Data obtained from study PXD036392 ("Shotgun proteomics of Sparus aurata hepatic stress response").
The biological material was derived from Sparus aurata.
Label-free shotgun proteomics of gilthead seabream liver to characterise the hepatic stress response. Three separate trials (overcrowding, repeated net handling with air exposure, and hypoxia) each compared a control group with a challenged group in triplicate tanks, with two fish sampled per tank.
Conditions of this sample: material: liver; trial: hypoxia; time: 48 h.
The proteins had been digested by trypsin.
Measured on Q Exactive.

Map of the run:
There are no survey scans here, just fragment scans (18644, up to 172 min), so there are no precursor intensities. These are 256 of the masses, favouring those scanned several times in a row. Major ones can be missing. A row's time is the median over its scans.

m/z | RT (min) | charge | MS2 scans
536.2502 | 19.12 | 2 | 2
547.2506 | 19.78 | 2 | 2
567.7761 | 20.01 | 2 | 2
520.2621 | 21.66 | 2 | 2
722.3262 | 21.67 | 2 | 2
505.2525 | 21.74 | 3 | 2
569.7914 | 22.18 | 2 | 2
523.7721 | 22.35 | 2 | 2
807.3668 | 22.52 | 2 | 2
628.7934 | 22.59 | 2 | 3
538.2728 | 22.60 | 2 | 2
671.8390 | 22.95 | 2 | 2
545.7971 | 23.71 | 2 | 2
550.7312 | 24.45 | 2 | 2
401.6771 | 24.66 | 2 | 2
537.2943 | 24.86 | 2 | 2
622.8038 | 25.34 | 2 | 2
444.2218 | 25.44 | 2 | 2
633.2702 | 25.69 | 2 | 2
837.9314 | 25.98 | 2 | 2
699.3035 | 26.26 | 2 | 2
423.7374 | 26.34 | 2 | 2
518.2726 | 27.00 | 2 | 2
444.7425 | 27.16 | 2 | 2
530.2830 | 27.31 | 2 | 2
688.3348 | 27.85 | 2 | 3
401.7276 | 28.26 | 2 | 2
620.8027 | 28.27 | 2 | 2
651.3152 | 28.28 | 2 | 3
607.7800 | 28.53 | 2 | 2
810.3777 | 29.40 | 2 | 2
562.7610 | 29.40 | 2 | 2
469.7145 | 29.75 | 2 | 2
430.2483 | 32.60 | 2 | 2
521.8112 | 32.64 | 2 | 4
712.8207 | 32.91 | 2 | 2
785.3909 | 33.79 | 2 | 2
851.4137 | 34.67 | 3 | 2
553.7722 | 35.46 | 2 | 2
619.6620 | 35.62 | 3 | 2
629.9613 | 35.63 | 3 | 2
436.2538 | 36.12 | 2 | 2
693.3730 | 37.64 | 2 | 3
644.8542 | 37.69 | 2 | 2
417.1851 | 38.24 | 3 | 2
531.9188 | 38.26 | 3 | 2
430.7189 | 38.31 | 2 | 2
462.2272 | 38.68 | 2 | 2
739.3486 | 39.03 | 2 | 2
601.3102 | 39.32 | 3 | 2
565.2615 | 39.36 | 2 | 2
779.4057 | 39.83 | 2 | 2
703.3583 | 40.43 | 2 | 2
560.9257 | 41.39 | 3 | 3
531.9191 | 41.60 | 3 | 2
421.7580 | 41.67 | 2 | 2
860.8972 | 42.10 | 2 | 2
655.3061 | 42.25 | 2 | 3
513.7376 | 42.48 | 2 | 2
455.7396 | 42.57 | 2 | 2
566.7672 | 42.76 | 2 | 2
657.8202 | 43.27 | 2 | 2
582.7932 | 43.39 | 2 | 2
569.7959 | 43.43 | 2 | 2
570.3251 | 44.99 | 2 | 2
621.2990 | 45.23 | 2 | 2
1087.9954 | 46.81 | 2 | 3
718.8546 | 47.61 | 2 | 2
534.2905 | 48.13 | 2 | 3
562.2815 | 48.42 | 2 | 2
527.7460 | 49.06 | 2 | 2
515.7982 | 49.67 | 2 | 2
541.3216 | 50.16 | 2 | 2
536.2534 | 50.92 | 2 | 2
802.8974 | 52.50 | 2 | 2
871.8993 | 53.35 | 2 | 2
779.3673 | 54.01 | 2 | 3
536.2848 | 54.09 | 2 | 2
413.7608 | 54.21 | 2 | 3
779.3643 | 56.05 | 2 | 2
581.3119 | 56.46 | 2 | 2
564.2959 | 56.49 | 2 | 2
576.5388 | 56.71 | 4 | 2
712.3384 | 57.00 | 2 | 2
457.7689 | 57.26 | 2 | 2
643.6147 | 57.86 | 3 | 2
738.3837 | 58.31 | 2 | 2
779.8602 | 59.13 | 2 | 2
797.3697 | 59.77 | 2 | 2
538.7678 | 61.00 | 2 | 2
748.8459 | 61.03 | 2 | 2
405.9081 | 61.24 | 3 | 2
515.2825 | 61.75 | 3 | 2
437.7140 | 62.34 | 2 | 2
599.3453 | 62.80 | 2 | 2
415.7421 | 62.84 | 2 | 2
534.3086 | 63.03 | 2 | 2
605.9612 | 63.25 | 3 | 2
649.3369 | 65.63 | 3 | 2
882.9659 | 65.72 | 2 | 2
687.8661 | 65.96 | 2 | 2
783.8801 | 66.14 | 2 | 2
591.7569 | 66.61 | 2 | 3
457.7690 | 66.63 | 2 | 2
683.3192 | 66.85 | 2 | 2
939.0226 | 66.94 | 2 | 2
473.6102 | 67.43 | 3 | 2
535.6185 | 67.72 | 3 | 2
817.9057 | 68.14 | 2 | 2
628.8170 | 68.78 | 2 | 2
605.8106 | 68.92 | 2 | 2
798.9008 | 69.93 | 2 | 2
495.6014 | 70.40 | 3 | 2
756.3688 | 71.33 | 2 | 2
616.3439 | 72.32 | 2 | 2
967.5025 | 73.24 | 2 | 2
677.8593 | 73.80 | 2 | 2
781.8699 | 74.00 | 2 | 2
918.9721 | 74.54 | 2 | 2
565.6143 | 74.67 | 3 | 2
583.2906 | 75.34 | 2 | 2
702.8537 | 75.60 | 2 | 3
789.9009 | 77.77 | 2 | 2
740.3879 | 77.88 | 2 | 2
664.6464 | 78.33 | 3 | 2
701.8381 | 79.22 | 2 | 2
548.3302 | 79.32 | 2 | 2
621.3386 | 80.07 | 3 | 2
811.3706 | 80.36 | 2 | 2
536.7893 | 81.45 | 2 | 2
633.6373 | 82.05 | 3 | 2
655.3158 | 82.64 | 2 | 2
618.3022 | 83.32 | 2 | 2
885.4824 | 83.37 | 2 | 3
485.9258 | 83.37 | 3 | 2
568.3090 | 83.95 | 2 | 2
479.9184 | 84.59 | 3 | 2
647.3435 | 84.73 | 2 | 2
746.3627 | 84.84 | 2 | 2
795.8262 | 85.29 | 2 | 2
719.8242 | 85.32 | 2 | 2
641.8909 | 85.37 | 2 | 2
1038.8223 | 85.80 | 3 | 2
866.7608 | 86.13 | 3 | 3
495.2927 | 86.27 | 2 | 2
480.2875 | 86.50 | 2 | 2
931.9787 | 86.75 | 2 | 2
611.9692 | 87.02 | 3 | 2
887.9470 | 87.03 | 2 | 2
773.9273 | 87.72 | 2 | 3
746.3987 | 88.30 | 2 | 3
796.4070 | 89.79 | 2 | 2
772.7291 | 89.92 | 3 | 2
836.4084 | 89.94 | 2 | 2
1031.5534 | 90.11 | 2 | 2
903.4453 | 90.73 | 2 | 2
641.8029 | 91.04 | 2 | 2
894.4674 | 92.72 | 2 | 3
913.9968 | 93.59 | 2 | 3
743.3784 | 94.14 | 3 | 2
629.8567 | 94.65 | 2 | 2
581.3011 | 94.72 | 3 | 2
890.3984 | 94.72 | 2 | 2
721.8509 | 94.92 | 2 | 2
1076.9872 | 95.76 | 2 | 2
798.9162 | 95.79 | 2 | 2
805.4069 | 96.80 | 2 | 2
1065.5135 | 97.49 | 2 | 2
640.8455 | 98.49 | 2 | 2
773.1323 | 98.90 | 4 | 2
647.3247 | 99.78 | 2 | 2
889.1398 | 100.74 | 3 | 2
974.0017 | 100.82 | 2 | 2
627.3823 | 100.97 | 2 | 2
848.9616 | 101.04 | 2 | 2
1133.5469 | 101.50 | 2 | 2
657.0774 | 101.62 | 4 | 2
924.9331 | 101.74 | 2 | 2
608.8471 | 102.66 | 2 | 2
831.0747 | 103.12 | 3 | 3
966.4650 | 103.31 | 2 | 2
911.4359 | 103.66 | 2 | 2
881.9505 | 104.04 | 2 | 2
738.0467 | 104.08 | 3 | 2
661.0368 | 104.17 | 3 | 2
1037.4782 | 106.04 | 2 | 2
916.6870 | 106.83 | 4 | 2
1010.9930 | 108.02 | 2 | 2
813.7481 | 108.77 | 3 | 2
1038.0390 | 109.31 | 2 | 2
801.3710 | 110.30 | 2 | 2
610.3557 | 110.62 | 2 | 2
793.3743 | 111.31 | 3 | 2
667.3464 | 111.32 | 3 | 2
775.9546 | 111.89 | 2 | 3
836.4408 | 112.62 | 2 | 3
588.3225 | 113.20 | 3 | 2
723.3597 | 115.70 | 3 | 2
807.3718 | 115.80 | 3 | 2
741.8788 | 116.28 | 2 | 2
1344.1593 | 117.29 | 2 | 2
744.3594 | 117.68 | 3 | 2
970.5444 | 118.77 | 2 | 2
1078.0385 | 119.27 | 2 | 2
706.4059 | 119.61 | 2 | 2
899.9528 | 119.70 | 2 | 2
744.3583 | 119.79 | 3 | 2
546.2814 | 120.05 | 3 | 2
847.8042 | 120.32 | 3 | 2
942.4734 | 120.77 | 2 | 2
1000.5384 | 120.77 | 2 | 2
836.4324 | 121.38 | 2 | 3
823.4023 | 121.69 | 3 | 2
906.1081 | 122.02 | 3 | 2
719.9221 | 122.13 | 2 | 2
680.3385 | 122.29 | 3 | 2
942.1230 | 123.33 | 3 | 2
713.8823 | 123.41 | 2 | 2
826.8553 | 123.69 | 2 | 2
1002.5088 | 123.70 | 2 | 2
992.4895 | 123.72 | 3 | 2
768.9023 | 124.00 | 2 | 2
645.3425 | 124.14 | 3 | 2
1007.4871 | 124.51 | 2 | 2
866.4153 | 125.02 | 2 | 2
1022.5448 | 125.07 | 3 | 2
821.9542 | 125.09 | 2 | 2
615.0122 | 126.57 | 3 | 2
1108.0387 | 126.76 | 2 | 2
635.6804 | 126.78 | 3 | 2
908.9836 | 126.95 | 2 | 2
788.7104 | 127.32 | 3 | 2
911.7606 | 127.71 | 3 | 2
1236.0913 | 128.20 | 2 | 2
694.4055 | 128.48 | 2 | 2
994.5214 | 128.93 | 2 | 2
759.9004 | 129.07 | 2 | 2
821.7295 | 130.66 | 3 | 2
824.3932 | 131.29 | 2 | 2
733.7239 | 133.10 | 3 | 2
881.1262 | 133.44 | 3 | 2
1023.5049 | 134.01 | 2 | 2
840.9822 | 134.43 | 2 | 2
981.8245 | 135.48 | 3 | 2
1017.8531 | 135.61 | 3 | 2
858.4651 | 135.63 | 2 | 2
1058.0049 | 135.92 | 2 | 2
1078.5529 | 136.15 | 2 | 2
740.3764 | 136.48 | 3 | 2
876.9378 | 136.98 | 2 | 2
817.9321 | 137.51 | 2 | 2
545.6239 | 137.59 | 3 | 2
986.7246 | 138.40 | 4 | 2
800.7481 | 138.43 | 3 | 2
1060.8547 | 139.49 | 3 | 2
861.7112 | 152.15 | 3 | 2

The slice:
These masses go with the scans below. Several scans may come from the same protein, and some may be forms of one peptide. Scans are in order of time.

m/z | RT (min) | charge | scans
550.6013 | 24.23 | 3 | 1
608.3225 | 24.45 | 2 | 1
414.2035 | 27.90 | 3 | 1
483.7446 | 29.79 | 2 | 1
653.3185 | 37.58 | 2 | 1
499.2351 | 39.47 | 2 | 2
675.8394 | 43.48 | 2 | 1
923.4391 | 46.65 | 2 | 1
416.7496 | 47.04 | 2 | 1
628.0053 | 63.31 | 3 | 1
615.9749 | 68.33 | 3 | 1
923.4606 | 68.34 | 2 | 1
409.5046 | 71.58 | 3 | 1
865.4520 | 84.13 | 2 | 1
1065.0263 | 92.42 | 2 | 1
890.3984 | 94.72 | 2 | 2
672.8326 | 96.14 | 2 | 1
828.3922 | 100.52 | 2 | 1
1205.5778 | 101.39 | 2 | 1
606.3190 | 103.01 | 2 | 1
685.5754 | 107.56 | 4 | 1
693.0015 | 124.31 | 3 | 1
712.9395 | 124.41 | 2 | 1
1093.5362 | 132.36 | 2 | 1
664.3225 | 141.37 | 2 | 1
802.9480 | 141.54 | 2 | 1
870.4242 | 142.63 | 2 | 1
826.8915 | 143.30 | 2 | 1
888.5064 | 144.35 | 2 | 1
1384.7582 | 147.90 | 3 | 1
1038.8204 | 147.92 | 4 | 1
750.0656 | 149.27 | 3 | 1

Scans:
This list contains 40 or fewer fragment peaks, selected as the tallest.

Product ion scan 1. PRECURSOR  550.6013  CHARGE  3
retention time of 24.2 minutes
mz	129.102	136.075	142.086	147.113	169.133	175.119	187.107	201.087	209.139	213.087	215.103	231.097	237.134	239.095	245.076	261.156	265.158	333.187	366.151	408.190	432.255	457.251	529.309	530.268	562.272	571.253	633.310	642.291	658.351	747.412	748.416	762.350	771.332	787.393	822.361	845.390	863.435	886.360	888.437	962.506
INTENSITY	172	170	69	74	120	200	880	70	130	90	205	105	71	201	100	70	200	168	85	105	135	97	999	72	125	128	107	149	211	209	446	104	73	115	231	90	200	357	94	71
Sequence: GNHGPVAETEEPVTGR 99%
Protein: Phenylalanine-4-hydroxylase (PAH, A0A671WT04)
Identified fragments:
529.309: y_5+
658.351: y_6+
175.119: y_1+
265.158: y_5++
333.187: y_3+
432.255: y_4+
562.272: b_6+
787.393: y_7+
633.310: b_7+
762.350: b_8+
888.437: y_8+
845.390: b_9-H2O+
366.151: b_4+

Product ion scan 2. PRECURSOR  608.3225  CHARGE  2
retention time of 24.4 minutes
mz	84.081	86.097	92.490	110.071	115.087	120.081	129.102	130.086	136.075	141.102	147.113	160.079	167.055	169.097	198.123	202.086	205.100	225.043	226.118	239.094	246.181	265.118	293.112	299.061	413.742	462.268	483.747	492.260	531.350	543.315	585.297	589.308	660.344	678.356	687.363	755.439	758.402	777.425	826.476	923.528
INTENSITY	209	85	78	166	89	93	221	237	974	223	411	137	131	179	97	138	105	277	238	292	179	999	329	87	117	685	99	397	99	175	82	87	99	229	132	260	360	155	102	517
Sequence: YEPASHTLAVK 99%
Protein: Protein disulfide-isomerase A4 (PDIA4, A0A671WKI0)
Identified fragments:
265.118: a_2+
136.075: imm Y
462.268: y_9++
923.528: y_9+
147.113: y_1+
293.112: b_2+
755.439: y_7+
130.086: y_1-NH3+
141.102: int PA-CO
129.102: y_1-H2O+
84.081: imm K-NH3
169.097: int PA
246.181: y_2+
110.071: imm H
413.742: y_8++
826.476: y_8+
531.350: y_5+
86.097: imm L/I

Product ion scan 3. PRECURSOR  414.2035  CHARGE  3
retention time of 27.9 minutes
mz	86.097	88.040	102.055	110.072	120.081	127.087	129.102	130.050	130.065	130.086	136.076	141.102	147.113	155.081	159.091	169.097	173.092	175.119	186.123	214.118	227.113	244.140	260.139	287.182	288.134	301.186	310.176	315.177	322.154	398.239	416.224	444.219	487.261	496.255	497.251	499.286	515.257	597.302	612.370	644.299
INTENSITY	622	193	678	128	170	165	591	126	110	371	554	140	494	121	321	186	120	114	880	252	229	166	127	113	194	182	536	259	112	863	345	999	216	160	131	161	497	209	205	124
Sequence: SRAEAETWYK 99%
Protein: Cytoskeletal type II keratin 8 (A0A1S6JYS2)
Identified fragments:
444.219: b_4+
102.055: imm E
129.102: y_1-H2O+
136.076: imm Y
310.176: y_2+
515.257: b_5+
147.113: y_1+
130.086: y_1-NH3+
416.224: a_4+
159.091: imm W
315.177: b_3+
227.113: b_2-NH3+
487.261: a_5+
597.302: y_4+
288.134: int TW
244.140: b_2+
496.255: y_3+
497.251: b_5-H2O+
260.139: int TW-CO
644.299: b_6+
287.182: a_3+

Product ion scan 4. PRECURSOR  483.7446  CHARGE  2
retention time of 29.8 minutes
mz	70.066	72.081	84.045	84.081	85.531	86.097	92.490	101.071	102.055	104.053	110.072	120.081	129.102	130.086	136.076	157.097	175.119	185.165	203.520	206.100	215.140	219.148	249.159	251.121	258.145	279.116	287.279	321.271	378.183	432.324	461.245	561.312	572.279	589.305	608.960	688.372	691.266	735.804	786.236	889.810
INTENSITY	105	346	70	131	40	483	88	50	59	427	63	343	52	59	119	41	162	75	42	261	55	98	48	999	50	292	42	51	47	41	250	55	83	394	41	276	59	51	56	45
Sequence: MFVQANTR 98%
Protein: Dipeptidyl peptidase 3 (DPP3, A0A671VIP8)
Identified fragments:
251.121: a_2+
104.053: imm M
589.305: y_5+
72.081: imm V
120.081: imm F
279.116: b_2+
688.372: y_6+
461.245: y_4+
175.119: y_1+
572.279: y_5-NH3+
84.045: imm Q-NH3
101.071: imm Q
378.183: b_3+

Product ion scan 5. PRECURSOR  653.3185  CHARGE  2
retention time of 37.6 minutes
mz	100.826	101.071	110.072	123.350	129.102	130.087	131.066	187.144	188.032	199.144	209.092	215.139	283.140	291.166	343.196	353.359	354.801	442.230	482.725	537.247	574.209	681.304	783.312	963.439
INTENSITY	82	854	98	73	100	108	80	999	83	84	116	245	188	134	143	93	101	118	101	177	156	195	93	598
Sequence: TLQPGQMC(cam)VSGK 90%
Protein: Bifunctional glutamate/proline--tRNA ligase (EPRS1, A0A671YUF6)
Identified fragments:
187.144: a_2+
101.071: imm Q
963.439: y_9+
215.139: b_2+
681.304: y_6+
283.140: int QPG
537.247: y_10-H2O++
574.209: int PGQMC(cam)
343.196: b_3+
291.166: y_3+
130.087: y_1-NH3+
129.102: y_1-H2O+

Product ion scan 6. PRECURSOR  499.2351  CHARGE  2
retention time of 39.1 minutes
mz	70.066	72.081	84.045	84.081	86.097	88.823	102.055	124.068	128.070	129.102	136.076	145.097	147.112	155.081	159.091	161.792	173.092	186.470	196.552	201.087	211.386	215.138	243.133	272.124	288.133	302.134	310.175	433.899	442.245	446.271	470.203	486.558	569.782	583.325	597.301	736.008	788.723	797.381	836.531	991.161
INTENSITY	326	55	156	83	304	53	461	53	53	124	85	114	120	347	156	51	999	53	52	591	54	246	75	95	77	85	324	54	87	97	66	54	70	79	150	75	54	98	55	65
Compared with scan 3, this peptide measures about 243.13 Da lighter. Recurring here: scan 3's y_1+, y_2+ and y_4+. Shifted by that mass: that scan's b_4+ to 201.087 (b_2+ here), b_5+ to 272.124 (b_3+ here).
Sequence: AEAETWYK 99%
Protein: Cytoskeletal type II keratin 8 (A0A1S6JYS2)
Identified fragments:
173.092: a_2+
201.087: b_2+
102.055: imm E
310.175: y_2+
159.091: imm W
84.045: imm E-H2O
597.301: y_4+
129.102: y_1-H2O+
147.112: y_1+
797.381: y_6+
272.124: b_3+
136.076: imm Y
302.134: int AET
84.081: imm K-NH3
288.133: int TW

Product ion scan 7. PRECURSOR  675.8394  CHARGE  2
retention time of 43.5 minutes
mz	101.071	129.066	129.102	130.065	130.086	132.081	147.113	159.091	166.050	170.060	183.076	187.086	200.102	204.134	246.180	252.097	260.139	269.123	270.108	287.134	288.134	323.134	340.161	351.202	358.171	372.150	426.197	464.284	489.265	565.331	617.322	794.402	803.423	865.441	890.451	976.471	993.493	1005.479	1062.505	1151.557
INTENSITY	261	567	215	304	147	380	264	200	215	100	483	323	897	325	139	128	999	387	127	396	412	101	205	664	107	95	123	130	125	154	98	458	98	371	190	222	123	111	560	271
Sequence: AQSAQAGGDTIFGK 99%
Protein: Histidine triad nucleotide binding protein 1 (hint1, A0A671YHM7)
Identified fragments:
200.102: b_2+
351.202: y_3+
129.066: int AG
183.076: b_2-NH3+
794.402: y_8+
287.134: b_3+
269.123: b_3-H2O+
865.441: y_9+
204.134: y_2+
1151.557: y_12+
147.113: y_1+
101.071: imm Q
976.471: y_10-NH3+
129.102: y_1-H2O+
340.161: b_4-H2O+
565.331: y_5+
130.086: y_1-NH3+
464.284: y_4+
270.108: b_3-NH3+
993.493: y_10+
358.171: b_4+
Likely interfering peptide: TWGDSSVQQDVK (2+, m/z 675.32): y_2+ 246.180, b_2+ 288.134, y_4+ 489.265, y_5+ 617.322, y_7+ 803.423, y_8+ 890.451, y_9+ 1005.479, y_10+ 1062.505

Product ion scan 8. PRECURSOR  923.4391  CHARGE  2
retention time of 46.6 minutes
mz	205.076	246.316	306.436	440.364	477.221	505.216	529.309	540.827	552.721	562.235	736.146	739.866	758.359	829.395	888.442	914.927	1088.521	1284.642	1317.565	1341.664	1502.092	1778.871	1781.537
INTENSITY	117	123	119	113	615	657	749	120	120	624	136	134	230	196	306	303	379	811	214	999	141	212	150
Sequence: VN(-nh3)GNHGPVAETEEPVTGR 20%; or VNGN(-nh3)HGPVAETEEPVTGR 20%
Protein: Phenylalanine-4-hydroxylase (PAH, A0A671WT04), if the peptide is right
Identified fragments under the best match:
1341.664: y_13+
1284.642: y_12+
529.309: y_5+
505.216: b_5+
562.235: b_6+
477.221: a_5+
1088.521: y_10+
888.442: y_8+
914.927: parent-NH3++
758.359: b_8+
1317.565: b_13+
829.395: b_9+
739.866: y_14++

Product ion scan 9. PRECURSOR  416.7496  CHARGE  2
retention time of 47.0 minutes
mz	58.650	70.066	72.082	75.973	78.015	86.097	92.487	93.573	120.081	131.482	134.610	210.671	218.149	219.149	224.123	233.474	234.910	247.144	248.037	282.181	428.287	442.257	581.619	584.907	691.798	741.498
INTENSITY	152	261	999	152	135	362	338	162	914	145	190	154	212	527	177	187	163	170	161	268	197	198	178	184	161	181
Sequence: VFASPLAK 90%
Protein: Acetyltransferase component of pyruvate dehydrogenase complex (DLAT, A0A671VAA6)
Identified fragments:
72.082: imm V
120.081: imm F
219.149: a_2+
86.097: imm L/I
282.181: int PLA
70.066: imm P
218.149: y_2+
428.287: y_4+
247.144: b_2+

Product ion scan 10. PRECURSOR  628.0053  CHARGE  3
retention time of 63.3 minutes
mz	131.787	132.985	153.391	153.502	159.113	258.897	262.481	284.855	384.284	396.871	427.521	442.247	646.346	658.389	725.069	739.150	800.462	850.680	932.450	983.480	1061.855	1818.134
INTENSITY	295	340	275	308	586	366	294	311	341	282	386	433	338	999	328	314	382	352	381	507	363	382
Sequence: ALSTSHVDTAVAAPSSVLR 60%
Protein: Polypyrimidine tract-binding protein 1 (PTBP1, A0A671UKX6), if the peptide is right
Identified fragments:
658.389: y_6+
983.480: b_10+
800.462: y_8+

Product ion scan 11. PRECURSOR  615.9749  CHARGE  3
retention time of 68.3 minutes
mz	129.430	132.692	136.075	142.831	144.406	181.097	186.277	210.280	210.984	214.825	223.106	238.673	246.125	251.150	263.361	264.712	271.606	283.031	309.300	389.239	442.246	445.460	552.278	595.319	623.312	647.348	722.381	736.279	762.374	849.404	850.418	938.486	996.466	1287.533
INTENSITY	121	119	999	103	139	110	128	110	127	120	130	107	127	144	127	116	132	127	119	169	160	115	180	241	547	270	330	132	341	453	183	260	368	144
Sequence: LHVSDAVQFSDANSISR 99%
Protein: Bifunctional glutamate/proline--tRNA ligase (EPRS1, A0A671YUF6)
Identified fragments:
623.312: b_6+
849.404: y_8+
996.466: y_9+
762.374: y_7+
722.381: b_7+
647.348: y_6+
595.319: a_6+
552.278: b_5+
251.150: b_2+

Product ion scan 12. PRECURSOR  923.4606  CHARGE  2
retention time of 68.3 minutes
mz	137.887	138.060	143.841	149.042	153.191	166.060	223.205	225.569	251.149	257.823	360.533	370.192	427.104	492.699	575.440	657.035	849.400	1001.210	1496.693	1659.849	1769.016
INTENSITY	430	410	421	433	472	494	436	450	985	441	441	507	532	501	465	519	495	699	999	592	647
Sequence: LHVSDAVQFSDANSISR 60%
Protein: Bifunctional glutamate/proline--tRNA ligase (EPRS1, A0A671YUF6), if the peptide is right
Identified fragments:
1496.693: y_14+
251.149: b_2+
849.400: y_8+

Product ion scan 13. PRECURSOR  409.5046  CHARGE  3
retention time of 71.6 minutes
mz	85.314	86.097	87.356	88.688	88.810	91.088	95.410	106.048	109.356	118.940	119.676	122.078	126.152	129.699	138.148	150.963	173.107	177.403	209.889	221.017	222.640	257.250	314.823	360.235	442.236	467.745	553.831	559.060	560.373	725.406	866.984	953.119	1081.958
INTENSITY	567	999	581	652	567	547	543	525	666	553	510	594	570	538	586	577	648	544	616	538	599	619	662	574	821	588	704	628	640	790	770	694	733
Sequence: none found

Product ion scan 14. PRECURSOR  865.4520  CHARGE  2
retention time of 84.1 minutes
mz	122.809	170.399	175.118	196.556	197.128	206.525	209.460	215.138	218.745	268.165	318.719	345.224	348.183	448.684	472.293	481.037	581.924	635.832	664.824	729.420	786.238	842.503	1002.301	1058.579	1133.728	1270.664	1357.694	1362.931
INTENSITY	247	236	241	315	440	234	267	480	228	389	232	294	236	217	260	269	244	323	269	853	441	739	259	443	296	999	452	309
Sequence: ITASSPDTDLPTVSGLR 99%
Protein: Pyrroline-5-carboxylate reductase (pycr1b, A0A671TLE3)
Identified fragments:
1270.664: y_12+
729.420: y_7+
842.503: y_8+
215.138: b_2+
1357.694: y_13+
1058.579: y_10+
197.128: b_2-H2O+
268.165: b_3-H2O+
635.832: y_12++
345.224: y_3+
175.118: y_1+

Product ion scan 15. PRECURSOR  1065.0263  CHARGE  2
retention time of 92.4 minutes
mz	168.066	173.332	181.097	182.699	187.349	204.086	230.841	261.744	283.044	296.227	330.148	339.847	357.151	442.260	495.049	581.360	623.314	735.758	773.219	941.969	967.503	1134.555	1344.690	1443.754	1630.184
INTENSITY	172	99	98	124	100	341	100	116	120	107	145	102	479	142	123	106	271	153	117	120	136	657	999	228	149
Sequence: NNQPTMVPIPNSNVSFGNAK 90%
Protein: Metalloendopeptidase (LOC115580129, A0A671UKZ9)
Identified fragments:
1344.690: y_13+
1134.555: y_11+
357.151: b_3+
623.314: y_6+
1443.754: y_14+
330.148: int PTM
941.969: y_18-H2O++

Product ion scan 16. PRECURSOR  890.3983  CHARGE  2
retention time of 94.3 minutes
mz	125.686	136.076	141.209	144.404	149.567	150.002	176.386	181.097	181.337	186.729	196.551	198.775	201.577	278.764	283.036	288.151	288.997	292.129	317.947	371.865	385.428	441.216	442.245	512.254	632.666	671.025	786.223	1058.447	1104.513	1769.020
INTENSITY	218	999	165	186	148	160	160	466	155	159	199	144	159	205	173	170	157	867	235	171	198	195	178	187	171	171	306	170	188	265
Sequence: YQLESQENFEAFM(ox)K 60%
Protein: Fatty acid-binding protein, liver (FABP1, A0A671V0C2), if the peptide is right
Identified fragments:
136.076: imm Y
292.129: b_2+
441.216: y_3+
512.254: y_4+

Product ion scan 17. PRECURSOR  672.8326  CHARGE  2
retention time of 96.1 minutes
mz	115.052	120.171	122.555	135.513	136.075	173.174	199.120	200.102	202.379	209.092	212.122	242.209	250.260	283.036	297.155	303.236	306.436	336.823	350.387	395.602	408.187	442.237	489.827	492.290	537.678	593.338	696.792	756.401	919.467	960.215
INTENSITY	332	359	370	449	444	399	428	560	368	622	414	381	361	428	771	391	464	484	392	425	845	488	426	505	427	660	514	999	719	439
Sequence: EPAQYYTLFGR 90%
Protein: Bifunctional glutamate/proline--tRNA ligase (EPRS1, A0A671YUF6)
Identified fragments:
756.401: y_6+
408.187: b_4-H2O+
297.155: int PAQ
919.467: y_7+
593.338: y_5+
209.092: b_2-H2O+
492.290: y_4+
136.075: imm Y

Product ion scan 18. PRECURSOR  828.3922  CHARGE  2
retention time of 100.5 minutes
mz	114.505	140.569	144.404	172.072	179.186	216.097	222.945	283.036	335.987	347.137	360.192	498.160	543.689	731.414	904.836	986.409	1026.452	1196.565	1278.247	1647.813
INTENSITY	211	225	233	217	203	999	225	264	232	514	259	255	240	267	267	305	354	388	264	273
Sequence: TNMLAVDTMEQFQK 90%
Protein: Bifunctional glutamate/proline--tRNA ligase (EPRS1, A0A671YUF6)
Identified fragments:
216.097: b_2+
347.137: b_3+
1196.565: y_10+
1026.452: y_8+

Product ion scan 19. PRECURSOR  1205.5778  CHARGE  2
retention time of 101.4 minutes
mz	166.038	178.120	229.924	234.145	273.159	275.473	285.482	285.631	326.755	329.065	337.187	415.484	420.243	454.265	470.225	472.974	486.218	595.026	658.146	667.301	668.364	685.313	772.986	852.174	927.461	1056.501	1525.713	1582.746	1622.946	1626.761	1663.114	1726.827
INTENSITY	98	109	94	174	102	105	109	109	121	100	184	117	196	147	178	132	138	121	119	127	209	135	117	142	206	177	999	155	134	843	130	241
Sequence: SQSEGPVVTPSGDIEMQTFSVSK 90%
Protein: Anion exchange protein (SLC4A1, A0A671YQ03)
Identified fragments:
1525.713: y_14+
1626.761: y_15+
668.364: y_6+
927.461: y_8+
420.243: y_4+
470.225: int PSGDI
1056.501: y_9+
234.145: y_2+
685.313: b_7+
667.301: b_7-H2O+

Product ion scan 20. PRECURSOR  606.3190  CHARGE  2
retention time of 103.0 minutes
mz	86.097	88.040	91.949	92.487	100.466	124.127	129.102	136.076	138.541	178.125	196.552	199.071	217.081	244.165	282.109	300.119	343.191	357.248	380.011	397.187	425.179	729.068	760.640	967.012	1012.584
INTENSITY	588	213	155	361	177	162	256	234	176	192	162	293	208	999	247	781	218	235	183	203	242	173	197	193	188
Sequence: DTTLGGYFIPK 90%
Protein: Cytochrome P450, family 2, subfamily N, polypeptide 13 (LOC115592003, A0A671VYZ4)
Identified fragments:
244.165: y_2+
300.119: b_3-H2O+
86.097: imm L/I
199.071: b_2-H2O+
129.102: y_1-H2O+
425.179: int GGYF
357.248: y_3+
136.076: imm Y
88.040: a_1+
217.081: b_2+

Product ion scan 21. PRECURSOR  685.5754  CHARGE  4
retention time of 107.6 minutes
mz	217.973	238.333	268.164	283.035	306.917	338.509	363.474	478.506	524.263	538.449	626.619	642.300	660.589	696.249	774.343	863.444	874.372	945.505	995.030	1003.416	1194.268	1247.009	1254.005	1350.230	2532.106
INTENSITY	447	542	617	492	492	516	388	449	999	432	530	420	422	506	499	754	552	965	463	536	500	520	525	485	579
Sequence: MAHLAPELPAVAEFSTAETMGHSADR 60%
Protein: Trifunctional enzyme subunit beta, mitochondrial (HADHB, A0A671VLM2), if the peptide is right
Identified fragments:
524.263: b_5+
863.444: b_8+
268.164: int PAV
874.372: y_8+
1003.416: y_9+
642.300: y_6+

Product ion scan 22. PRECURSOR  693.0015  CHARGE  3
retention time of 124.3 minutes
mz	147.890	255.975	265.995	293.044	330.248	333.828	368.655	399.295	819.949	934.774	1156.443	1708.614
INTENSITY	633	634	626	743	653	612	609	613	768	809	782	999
Sequence: YDC(cam)VFQLYGVNEDIITK 60%
Protein: a variant or close relative of Ig-like domain-containing protein (LOC115579001, A0A671XE95), if the peptide is right
Identified fragments:
819.949: y_14++

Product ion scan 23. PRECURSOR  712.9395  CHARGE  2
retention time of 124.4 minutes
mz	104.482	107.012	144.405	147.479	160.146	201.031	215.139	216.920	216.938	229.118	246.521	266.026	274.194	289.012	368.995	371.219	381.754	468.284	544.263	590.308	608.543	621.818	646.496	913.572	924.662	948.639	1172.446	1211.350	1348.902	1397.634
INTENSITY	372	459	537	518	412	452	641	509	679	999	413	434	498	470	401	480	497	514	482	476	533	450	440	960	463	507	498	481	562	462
Sequence: not identified

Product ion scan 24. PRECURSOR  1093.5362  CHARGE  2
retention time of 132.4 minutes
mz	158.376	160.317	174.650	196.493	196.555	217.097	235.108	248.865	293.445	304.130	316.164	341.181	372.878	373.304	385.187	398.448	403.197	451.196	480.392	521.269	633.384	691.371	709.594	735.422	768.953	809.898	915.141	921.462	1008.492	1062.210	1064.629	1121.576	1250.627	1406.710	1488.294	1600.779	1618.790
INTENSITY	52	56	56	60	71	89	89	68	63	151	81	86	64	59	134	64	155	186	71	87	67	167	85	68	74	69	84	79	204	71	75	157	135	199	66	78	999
Sequence: FSFSVPDGVELSTEGISGTTR 90%
Protein: Cytochrome P450, family 2, subfamily N, polypeptide 13 (LOC115592003, A0A671VYZ4)
Identified fragments:
1618.790: y_16+
1008.492: y_10+
1406.710: y_14+
451.196: b_4-H2O+
691.371: y_7+
1121.576: y_11+
1250.627: y_12+
235.108: b_2+
217.097: b_2-H2O+
521.269: y_5+
921.462: y_9+
1600.779: y_16-H2O+
809.898: y_16++

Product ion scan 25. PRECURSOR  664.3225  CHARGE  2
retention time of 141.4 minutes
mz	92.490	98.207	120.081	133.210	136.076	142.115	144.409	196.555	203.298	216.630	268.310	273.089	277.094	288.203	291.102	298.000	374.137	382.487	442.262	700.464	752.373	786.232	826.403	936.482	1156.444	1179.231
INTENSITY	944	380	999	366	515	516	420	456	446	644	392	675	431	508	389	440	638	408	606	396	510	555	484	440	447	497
Sequence: (ac)-TM(ox)TLAYWDIR 90%
Protein: glutathione transferase (GSTM3, A0A671TME4)
Identified fragments:
273.089: b_2-H2O+
374.137: b_3-H2O+
136.076: imm Y
752.373: y_5+
288.203: y_2+
936.482: y_7+
291.102: b_2+

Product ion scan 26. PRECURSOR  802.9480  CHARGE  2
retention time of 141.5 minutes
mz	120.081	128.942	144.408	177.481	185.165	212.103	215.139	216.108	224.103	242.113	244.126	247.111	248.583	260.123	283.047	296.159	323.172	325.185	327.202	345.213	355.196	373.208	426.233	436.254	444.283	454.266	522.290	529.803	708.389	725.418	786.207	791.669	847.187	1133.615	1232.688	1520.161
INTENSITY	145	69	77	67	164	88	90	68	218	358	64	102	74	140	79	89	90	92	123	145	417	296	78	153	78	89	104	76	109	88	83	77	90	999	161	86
Sequence: GTTLVPNLTSVLFDK 90%
Protein: Cytochrome P450, family 2, subfamily N, polypeptide 13 (LOC115592003, A0A671VYZ4)
Identified fragments:
1133.615: y_10+
355.196: b_4-H2O+
242.113: b_3-H2O+
373.208: b_4+
1232.688: y_11+
120.081: imm F
345.213: a_4+
260.123: b_3+
708.389: y_6+
522.290: y_4+
325.185: int PNL
215.139: int TL
454.266: b_5-H2O+
212.103: int PN
426.233: int PNLT
244.126: y_2-H2O+

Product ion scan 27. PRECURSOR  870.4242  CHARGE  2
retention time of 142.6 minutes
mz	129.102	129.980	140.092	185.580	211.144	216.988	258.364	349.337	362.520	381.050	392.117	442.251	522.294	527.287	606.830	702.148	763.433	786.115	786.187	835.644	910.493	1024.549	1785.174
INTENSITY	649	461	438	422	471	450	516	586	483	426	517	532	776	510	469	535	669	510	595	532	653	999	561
Sequence: AGC(cam)NAELGGFAGLFDLK 90%
Protein: Trifunctional purine biosynthetic protein adenosine-3 (GART, A0A671XRT1)
Identified fragments:
1024.549: y_10+
522.294: y_4+
763.433: y_7+
910.493: y_8+
129.102: y_1-H2O+

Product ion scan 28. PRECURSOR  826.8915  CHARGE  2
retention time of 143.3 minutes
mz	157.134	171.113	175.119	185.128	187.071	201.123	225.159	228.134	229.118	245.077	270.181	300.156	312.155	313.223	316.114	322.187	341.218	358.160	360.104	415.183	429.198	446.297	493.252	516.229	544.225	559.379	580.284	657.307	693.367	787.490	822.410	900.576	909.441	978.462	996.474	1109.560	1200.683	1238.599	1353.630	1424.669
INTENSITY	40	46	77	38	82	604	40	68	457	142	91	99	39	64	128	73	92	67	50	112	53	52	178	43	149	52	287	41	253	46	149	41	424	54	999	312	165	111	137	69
Sequence: DLADELSSELSGNFR 99%
Protein: Annexin (ANXA4, A0A671WMU2)
Identified fragments:
996.474: y_9+
201.123: a_2+
229.118: b_2+
909.441: y_8+
1109.560: y_10+
580.284: y_5+
693.367: y_6+
493.252: y_4+
544.225: b_5+
822.410: y_7+
245.077: int DE
1353.630: y_12+
316.114: int ADE
415.183: b_4+
1238.599: y_11+
300.156: b_3+
187.071: int AD
175.119: y_1+
322.187: y_2+
1424.669: y_13+
358.160: int DEL
978.462: y_9-H2O+
429.198: int LADE
516.229: a_5+
657.307: b_6+
157.134: int LA-CO
185.128: int LA
Likely interfering peptide: IGVAIGDQILDLSVIK (2+, m/z 827.49): b_2+ 171.113, b_3+ 270.181, b_4+ 341.218, y_4+ 446.297, y_5+ 559.379, y_7+ 787.490, y_8+ 900.576, y_11+ 1200.683

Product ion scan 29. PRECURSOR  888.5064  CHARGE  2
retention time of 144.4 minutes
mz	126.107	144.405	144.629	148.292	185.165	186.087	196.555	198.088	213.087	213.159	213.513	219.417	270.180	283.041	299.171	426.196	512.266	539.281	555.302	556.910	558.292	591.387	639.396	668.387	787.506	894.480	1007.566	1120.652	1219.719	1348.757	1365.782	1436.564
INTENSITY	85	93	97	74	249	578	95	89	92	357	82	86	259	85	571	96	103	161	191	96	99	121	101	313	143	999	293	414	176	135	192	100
Sequence: LVGSAEVLLPELPWPR 99%
Protein: Dipeptidyl peptidase 3 (DPP3, A0A671VIP8)
Identified fragments:
894.480: y_7+
1120.652: y_9+
213.159: b_2+
668.387: y_5+
1007.566: y_8+
270.180: b_3+
185.165: a_2+
555.302: y_4+
1219.719: y_10+
539.281: b_6-H2O+
1348.757: y_11+

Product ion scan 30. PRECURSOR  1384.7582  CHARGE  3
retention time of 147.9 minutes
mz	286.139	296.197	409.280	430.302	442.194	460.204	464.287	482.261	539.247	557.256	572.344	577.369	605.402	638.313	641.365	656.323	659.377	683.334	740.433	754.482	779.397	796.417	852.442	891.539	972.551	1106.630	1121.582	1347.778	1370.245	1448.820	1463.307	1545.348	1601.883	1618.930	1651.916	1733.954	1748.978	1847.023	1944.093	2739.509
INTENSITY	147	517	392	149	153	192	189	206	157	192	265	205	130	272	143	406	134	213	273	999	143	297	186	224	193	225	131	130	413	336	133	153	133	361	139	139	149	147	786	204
Sequence: VADSSPVPVVLYSVPANTGLELPLDAVTQLSQHPNILGLK 90%
Protein: 4-hydroxy-2-oxoglutarate aldolase, mitochondrial (HOGA1, A0A671WT36)
Identified fragments:
754.482: y_7+
1944.093: y_18+
296.197: int VPV
1370.245: y_26++
656.323: b_7+
409.280: int PVVL
1618.930: y_15+
1448.820: y_13+
638.313: b_7-H2O+
572.344: int PVVLY
1106.630: y_10+
891.539: y_8+
2739.509: y_26+
972.551: y_18++
557.256: b_6+
460.204: b_5+
852.442: b_9+
539.247: b_6-H2O+
442.194: b_5-H2O+
430.302: y_4+
1748.978: y_33++
286.139: b_3+
1847.023: y_17+
1733.954: y_16+
659.377: int PVVLYS
1463.307: y_28++
605.402: int PVPVVL
1347.778: y_12+

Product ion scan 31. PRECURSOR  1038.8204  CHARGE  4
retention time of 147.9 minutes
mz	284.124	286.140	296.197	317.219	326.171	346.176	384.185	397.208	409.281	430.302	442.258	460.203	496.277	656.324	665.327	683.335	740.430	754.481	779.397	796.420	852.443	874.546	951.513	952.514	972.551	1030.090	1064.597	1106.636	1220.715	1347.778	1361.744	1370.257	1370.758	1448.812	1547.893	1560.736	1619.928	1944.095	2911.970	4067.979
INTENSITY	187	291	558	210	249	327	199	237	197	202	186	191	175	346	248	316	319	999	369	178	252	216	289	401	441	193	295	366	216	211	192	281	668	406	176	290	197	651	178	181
The same neutral mass as scan 30, at another charge and at about the same time. Shared peaks include scan 30's y_4+, y_7+, y_10+, y_12+, y_13+, y_18+, y_18++ and y_26++.
Sequence: VADSSPVPVVLYSVPANTGLELPLDAVTQLSQHPNILGLK 90%
Protein: 4-hydroxy-2-oxoglutarate aldolase, mitochondrial (HOGA1, A0A671WT36)
Identified fragments:
754.481: y_7+
1370.758: y_26++ 13C
1944.095: y_18+
296.197: int VPV
972.551: y_18++
1448.812: y_13+
1106.636: y_10+
656.324: b_7+
1064.597: b_11+
286.140: b_3+
951.513: b_10+
1370.257: y_26++
852.443: b_9+
326.171: int PLD
397.208: int PLDA
1347.778: y_12+
317.219: y_3+
430.302: y_4+
384.185: int PANT
409.281: int PVVL
1361.744: y_26-NH3++
460.203: b_5+
1547.893: y_14+
496.277: int PLDAV

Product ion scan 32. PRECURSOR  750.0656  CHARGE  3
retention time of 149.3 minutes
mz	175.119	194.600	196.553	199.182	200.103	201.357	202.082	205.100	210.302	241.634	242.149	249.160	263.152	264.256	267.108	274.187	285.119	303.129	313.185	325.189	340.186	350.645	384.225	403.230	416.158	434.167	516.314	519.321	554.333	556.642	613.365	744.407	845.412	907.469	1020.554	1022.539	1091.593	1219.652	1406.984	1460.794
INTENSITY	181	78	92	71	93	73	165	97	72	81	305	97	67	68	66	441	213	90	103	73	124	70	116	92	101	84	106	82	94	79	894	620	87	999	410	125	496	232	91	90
Sequence: NSTMVAALGALQALYMPLEVR 99%
Protein: Zgc:152830 (zgc:152830, A0A671U9K6)
Identified fragments:
907.469: y_7+
613.365: y_5+
744.407: y_6+
1091.593: y_9+
274.187: y_2+
1020.554: y_8+
242.149: int LQ
1219.652: y_10+
285.119: b_3-H2O+
175.119: y_1+
202.082: b_2+
340.186: int PLE
384.225: int ALQA
516.314: y_4+
313.185: int ALQ
416.158: b_4-H2O+
200.103: int QA
403.230: y_3+
1460.794: y_13+
303.129: b_3+
845.412: b_9+
434.167: b_4+

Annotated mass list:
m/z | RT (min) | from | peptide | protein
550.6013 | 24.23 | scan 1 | GNHGPVAETEEPVTGR | PAH
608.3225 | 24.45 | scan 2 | YEPASHTLAVK | PDIA4
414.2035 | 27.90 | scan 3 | SRAEAETWYK | Cytoskeletal type II keratin 8 (A0A1S6JYS2)
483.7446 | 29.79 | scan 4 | MFVQANTR | DPP3
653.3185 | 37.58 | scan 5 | TLQPGQMC(cam)VSGK | EPRS1
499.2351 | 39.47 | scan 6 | AEAETWYK | Cytoskeletal type II keratin 8 (A0A1S6JYS2)
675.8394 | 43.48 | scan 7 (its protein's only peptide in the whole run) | AQSAQAGGDTIFGK | hint1 (rests on one peptide)
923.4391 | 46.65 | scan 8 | VN(-nh3)GNHGPVAETEEPVTGR (only a guess) | PAH, if the peptide is right
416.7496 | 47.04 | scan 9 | VFASPLAK | DLAT
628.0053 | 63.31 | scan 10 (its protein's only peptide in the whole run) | ALSTSHVDTAVAAPSSVLR (uncertain) | PTBP1, if the peptide is right (rests on one peptide)
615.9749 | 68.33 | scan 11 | LHVSDAVQFSDANSISR | EPRS1
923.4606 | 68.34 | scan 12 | LHVSDAVQFSDANSISR (uncertain) | EPRS1, if the peptide is right
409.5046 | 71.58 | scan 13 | unlabelled | -
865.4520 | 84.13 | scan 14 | ITASSPDTDLPTVSGLR | pycr1b
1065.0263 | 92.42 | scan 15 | NNQPTMVPIPNSNVSFGNAK | Metalloendopeptidase (A0A671UKZ9)
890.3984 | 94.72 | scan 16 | YQLESQENFEAFM(ox)K (uncertain) | FABP1, if the peptide is right
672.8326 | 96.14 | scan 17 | EPAQYYTLFGR | EPRS1
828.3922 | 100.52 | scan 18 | TNMLAVDTMEQFQK | EPRS1
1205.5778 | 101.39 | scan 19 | SQSEGPVVTPSGDIEMQTFSVSK | SLC4A1
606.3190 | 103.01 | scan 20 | DTTLGGYFIPK | Cytochrome P450, family 2, subfamily N, polypeptide 13 (A0A671VYZ4)
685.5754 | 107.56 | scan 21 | MAHLAPELPAVAEFSTAETMGHSADR (uncertain) | HADHB, if the peptide is right
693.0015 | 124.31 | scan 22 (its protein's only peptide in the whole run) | YDC(cam)VFQLYGVNEDIITK (uncertain) | a variant or close relative of Ig-like domain-containing protein (A0A671XE95), if the peptide is right (rests on one peptide)
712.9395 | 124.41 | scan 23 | unlabelled | -
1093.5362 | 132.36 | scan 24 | FSFSVPDGVELSTEGISGTTR | Cytochrome P450, family 2, subfamily N, polypeptide 13 (A0A671VYZ4)
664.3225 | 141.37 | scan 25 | (ac)-TM(ox)TLAYWDIR | GSTM3
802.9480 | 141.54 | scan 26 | GTTLVPNLTSVLFDK | Cytochrome P450, family 2, subfamily N, polypeptide 13 (A0A671VYZ4)
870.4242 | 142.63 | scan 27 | AGC(cam)NAELGGFAGLFDLK | GART
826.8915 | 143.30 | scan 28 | DLADELSSELSGNFR | ANXA4
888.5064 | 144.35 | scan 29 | LVGSAEVLLPELPWPR | DPP3
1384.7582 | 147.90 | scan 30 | VADSSPVPVVLYSVPANTGLELPLDAVTQLSQHPNILGLK | HOGA1
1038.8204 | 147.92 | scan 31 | VADSSPVPVVLYSVPANTGLELPLDAVTQLSQHPNILGLK | HOGA1
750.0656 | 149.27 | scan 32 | NSTMVAALGALQALYMPLEVR | Zgc:152830 (A0A671U9K6)

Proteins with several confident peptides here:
- Scans 3 and 6: 2 peptides of Cytoskeletal type II keratin 8 (A0A1S6JYS2). These scans cover residues 304-313 of its 540 residues.
- Scans 4 and 29: 2 peptides of Dipeptidyl peptidase 3 (DPP3, A0A671VIP8). These scans cover residues 343-358 and 672-679 of its 728 residues.
- Scans 5, 11, 17 and 18: 4 peptides of Bifunctional glutamate/proline--tRNA ligase (EPRS1, A0A671YUF6). These scans cover residues 39-55, 1585-1598 and 1651-1673 of its 1675 residues. Scan 12 may belong here too.
- Scans 20, 24 and 26: 3 peptides of Cytochrome P450, family 2, subfamily N, polypeptide 13 (LOC115592003, A0A671VYZ4). These scans cover residues 383-408 and 466-486 of its 498 residues.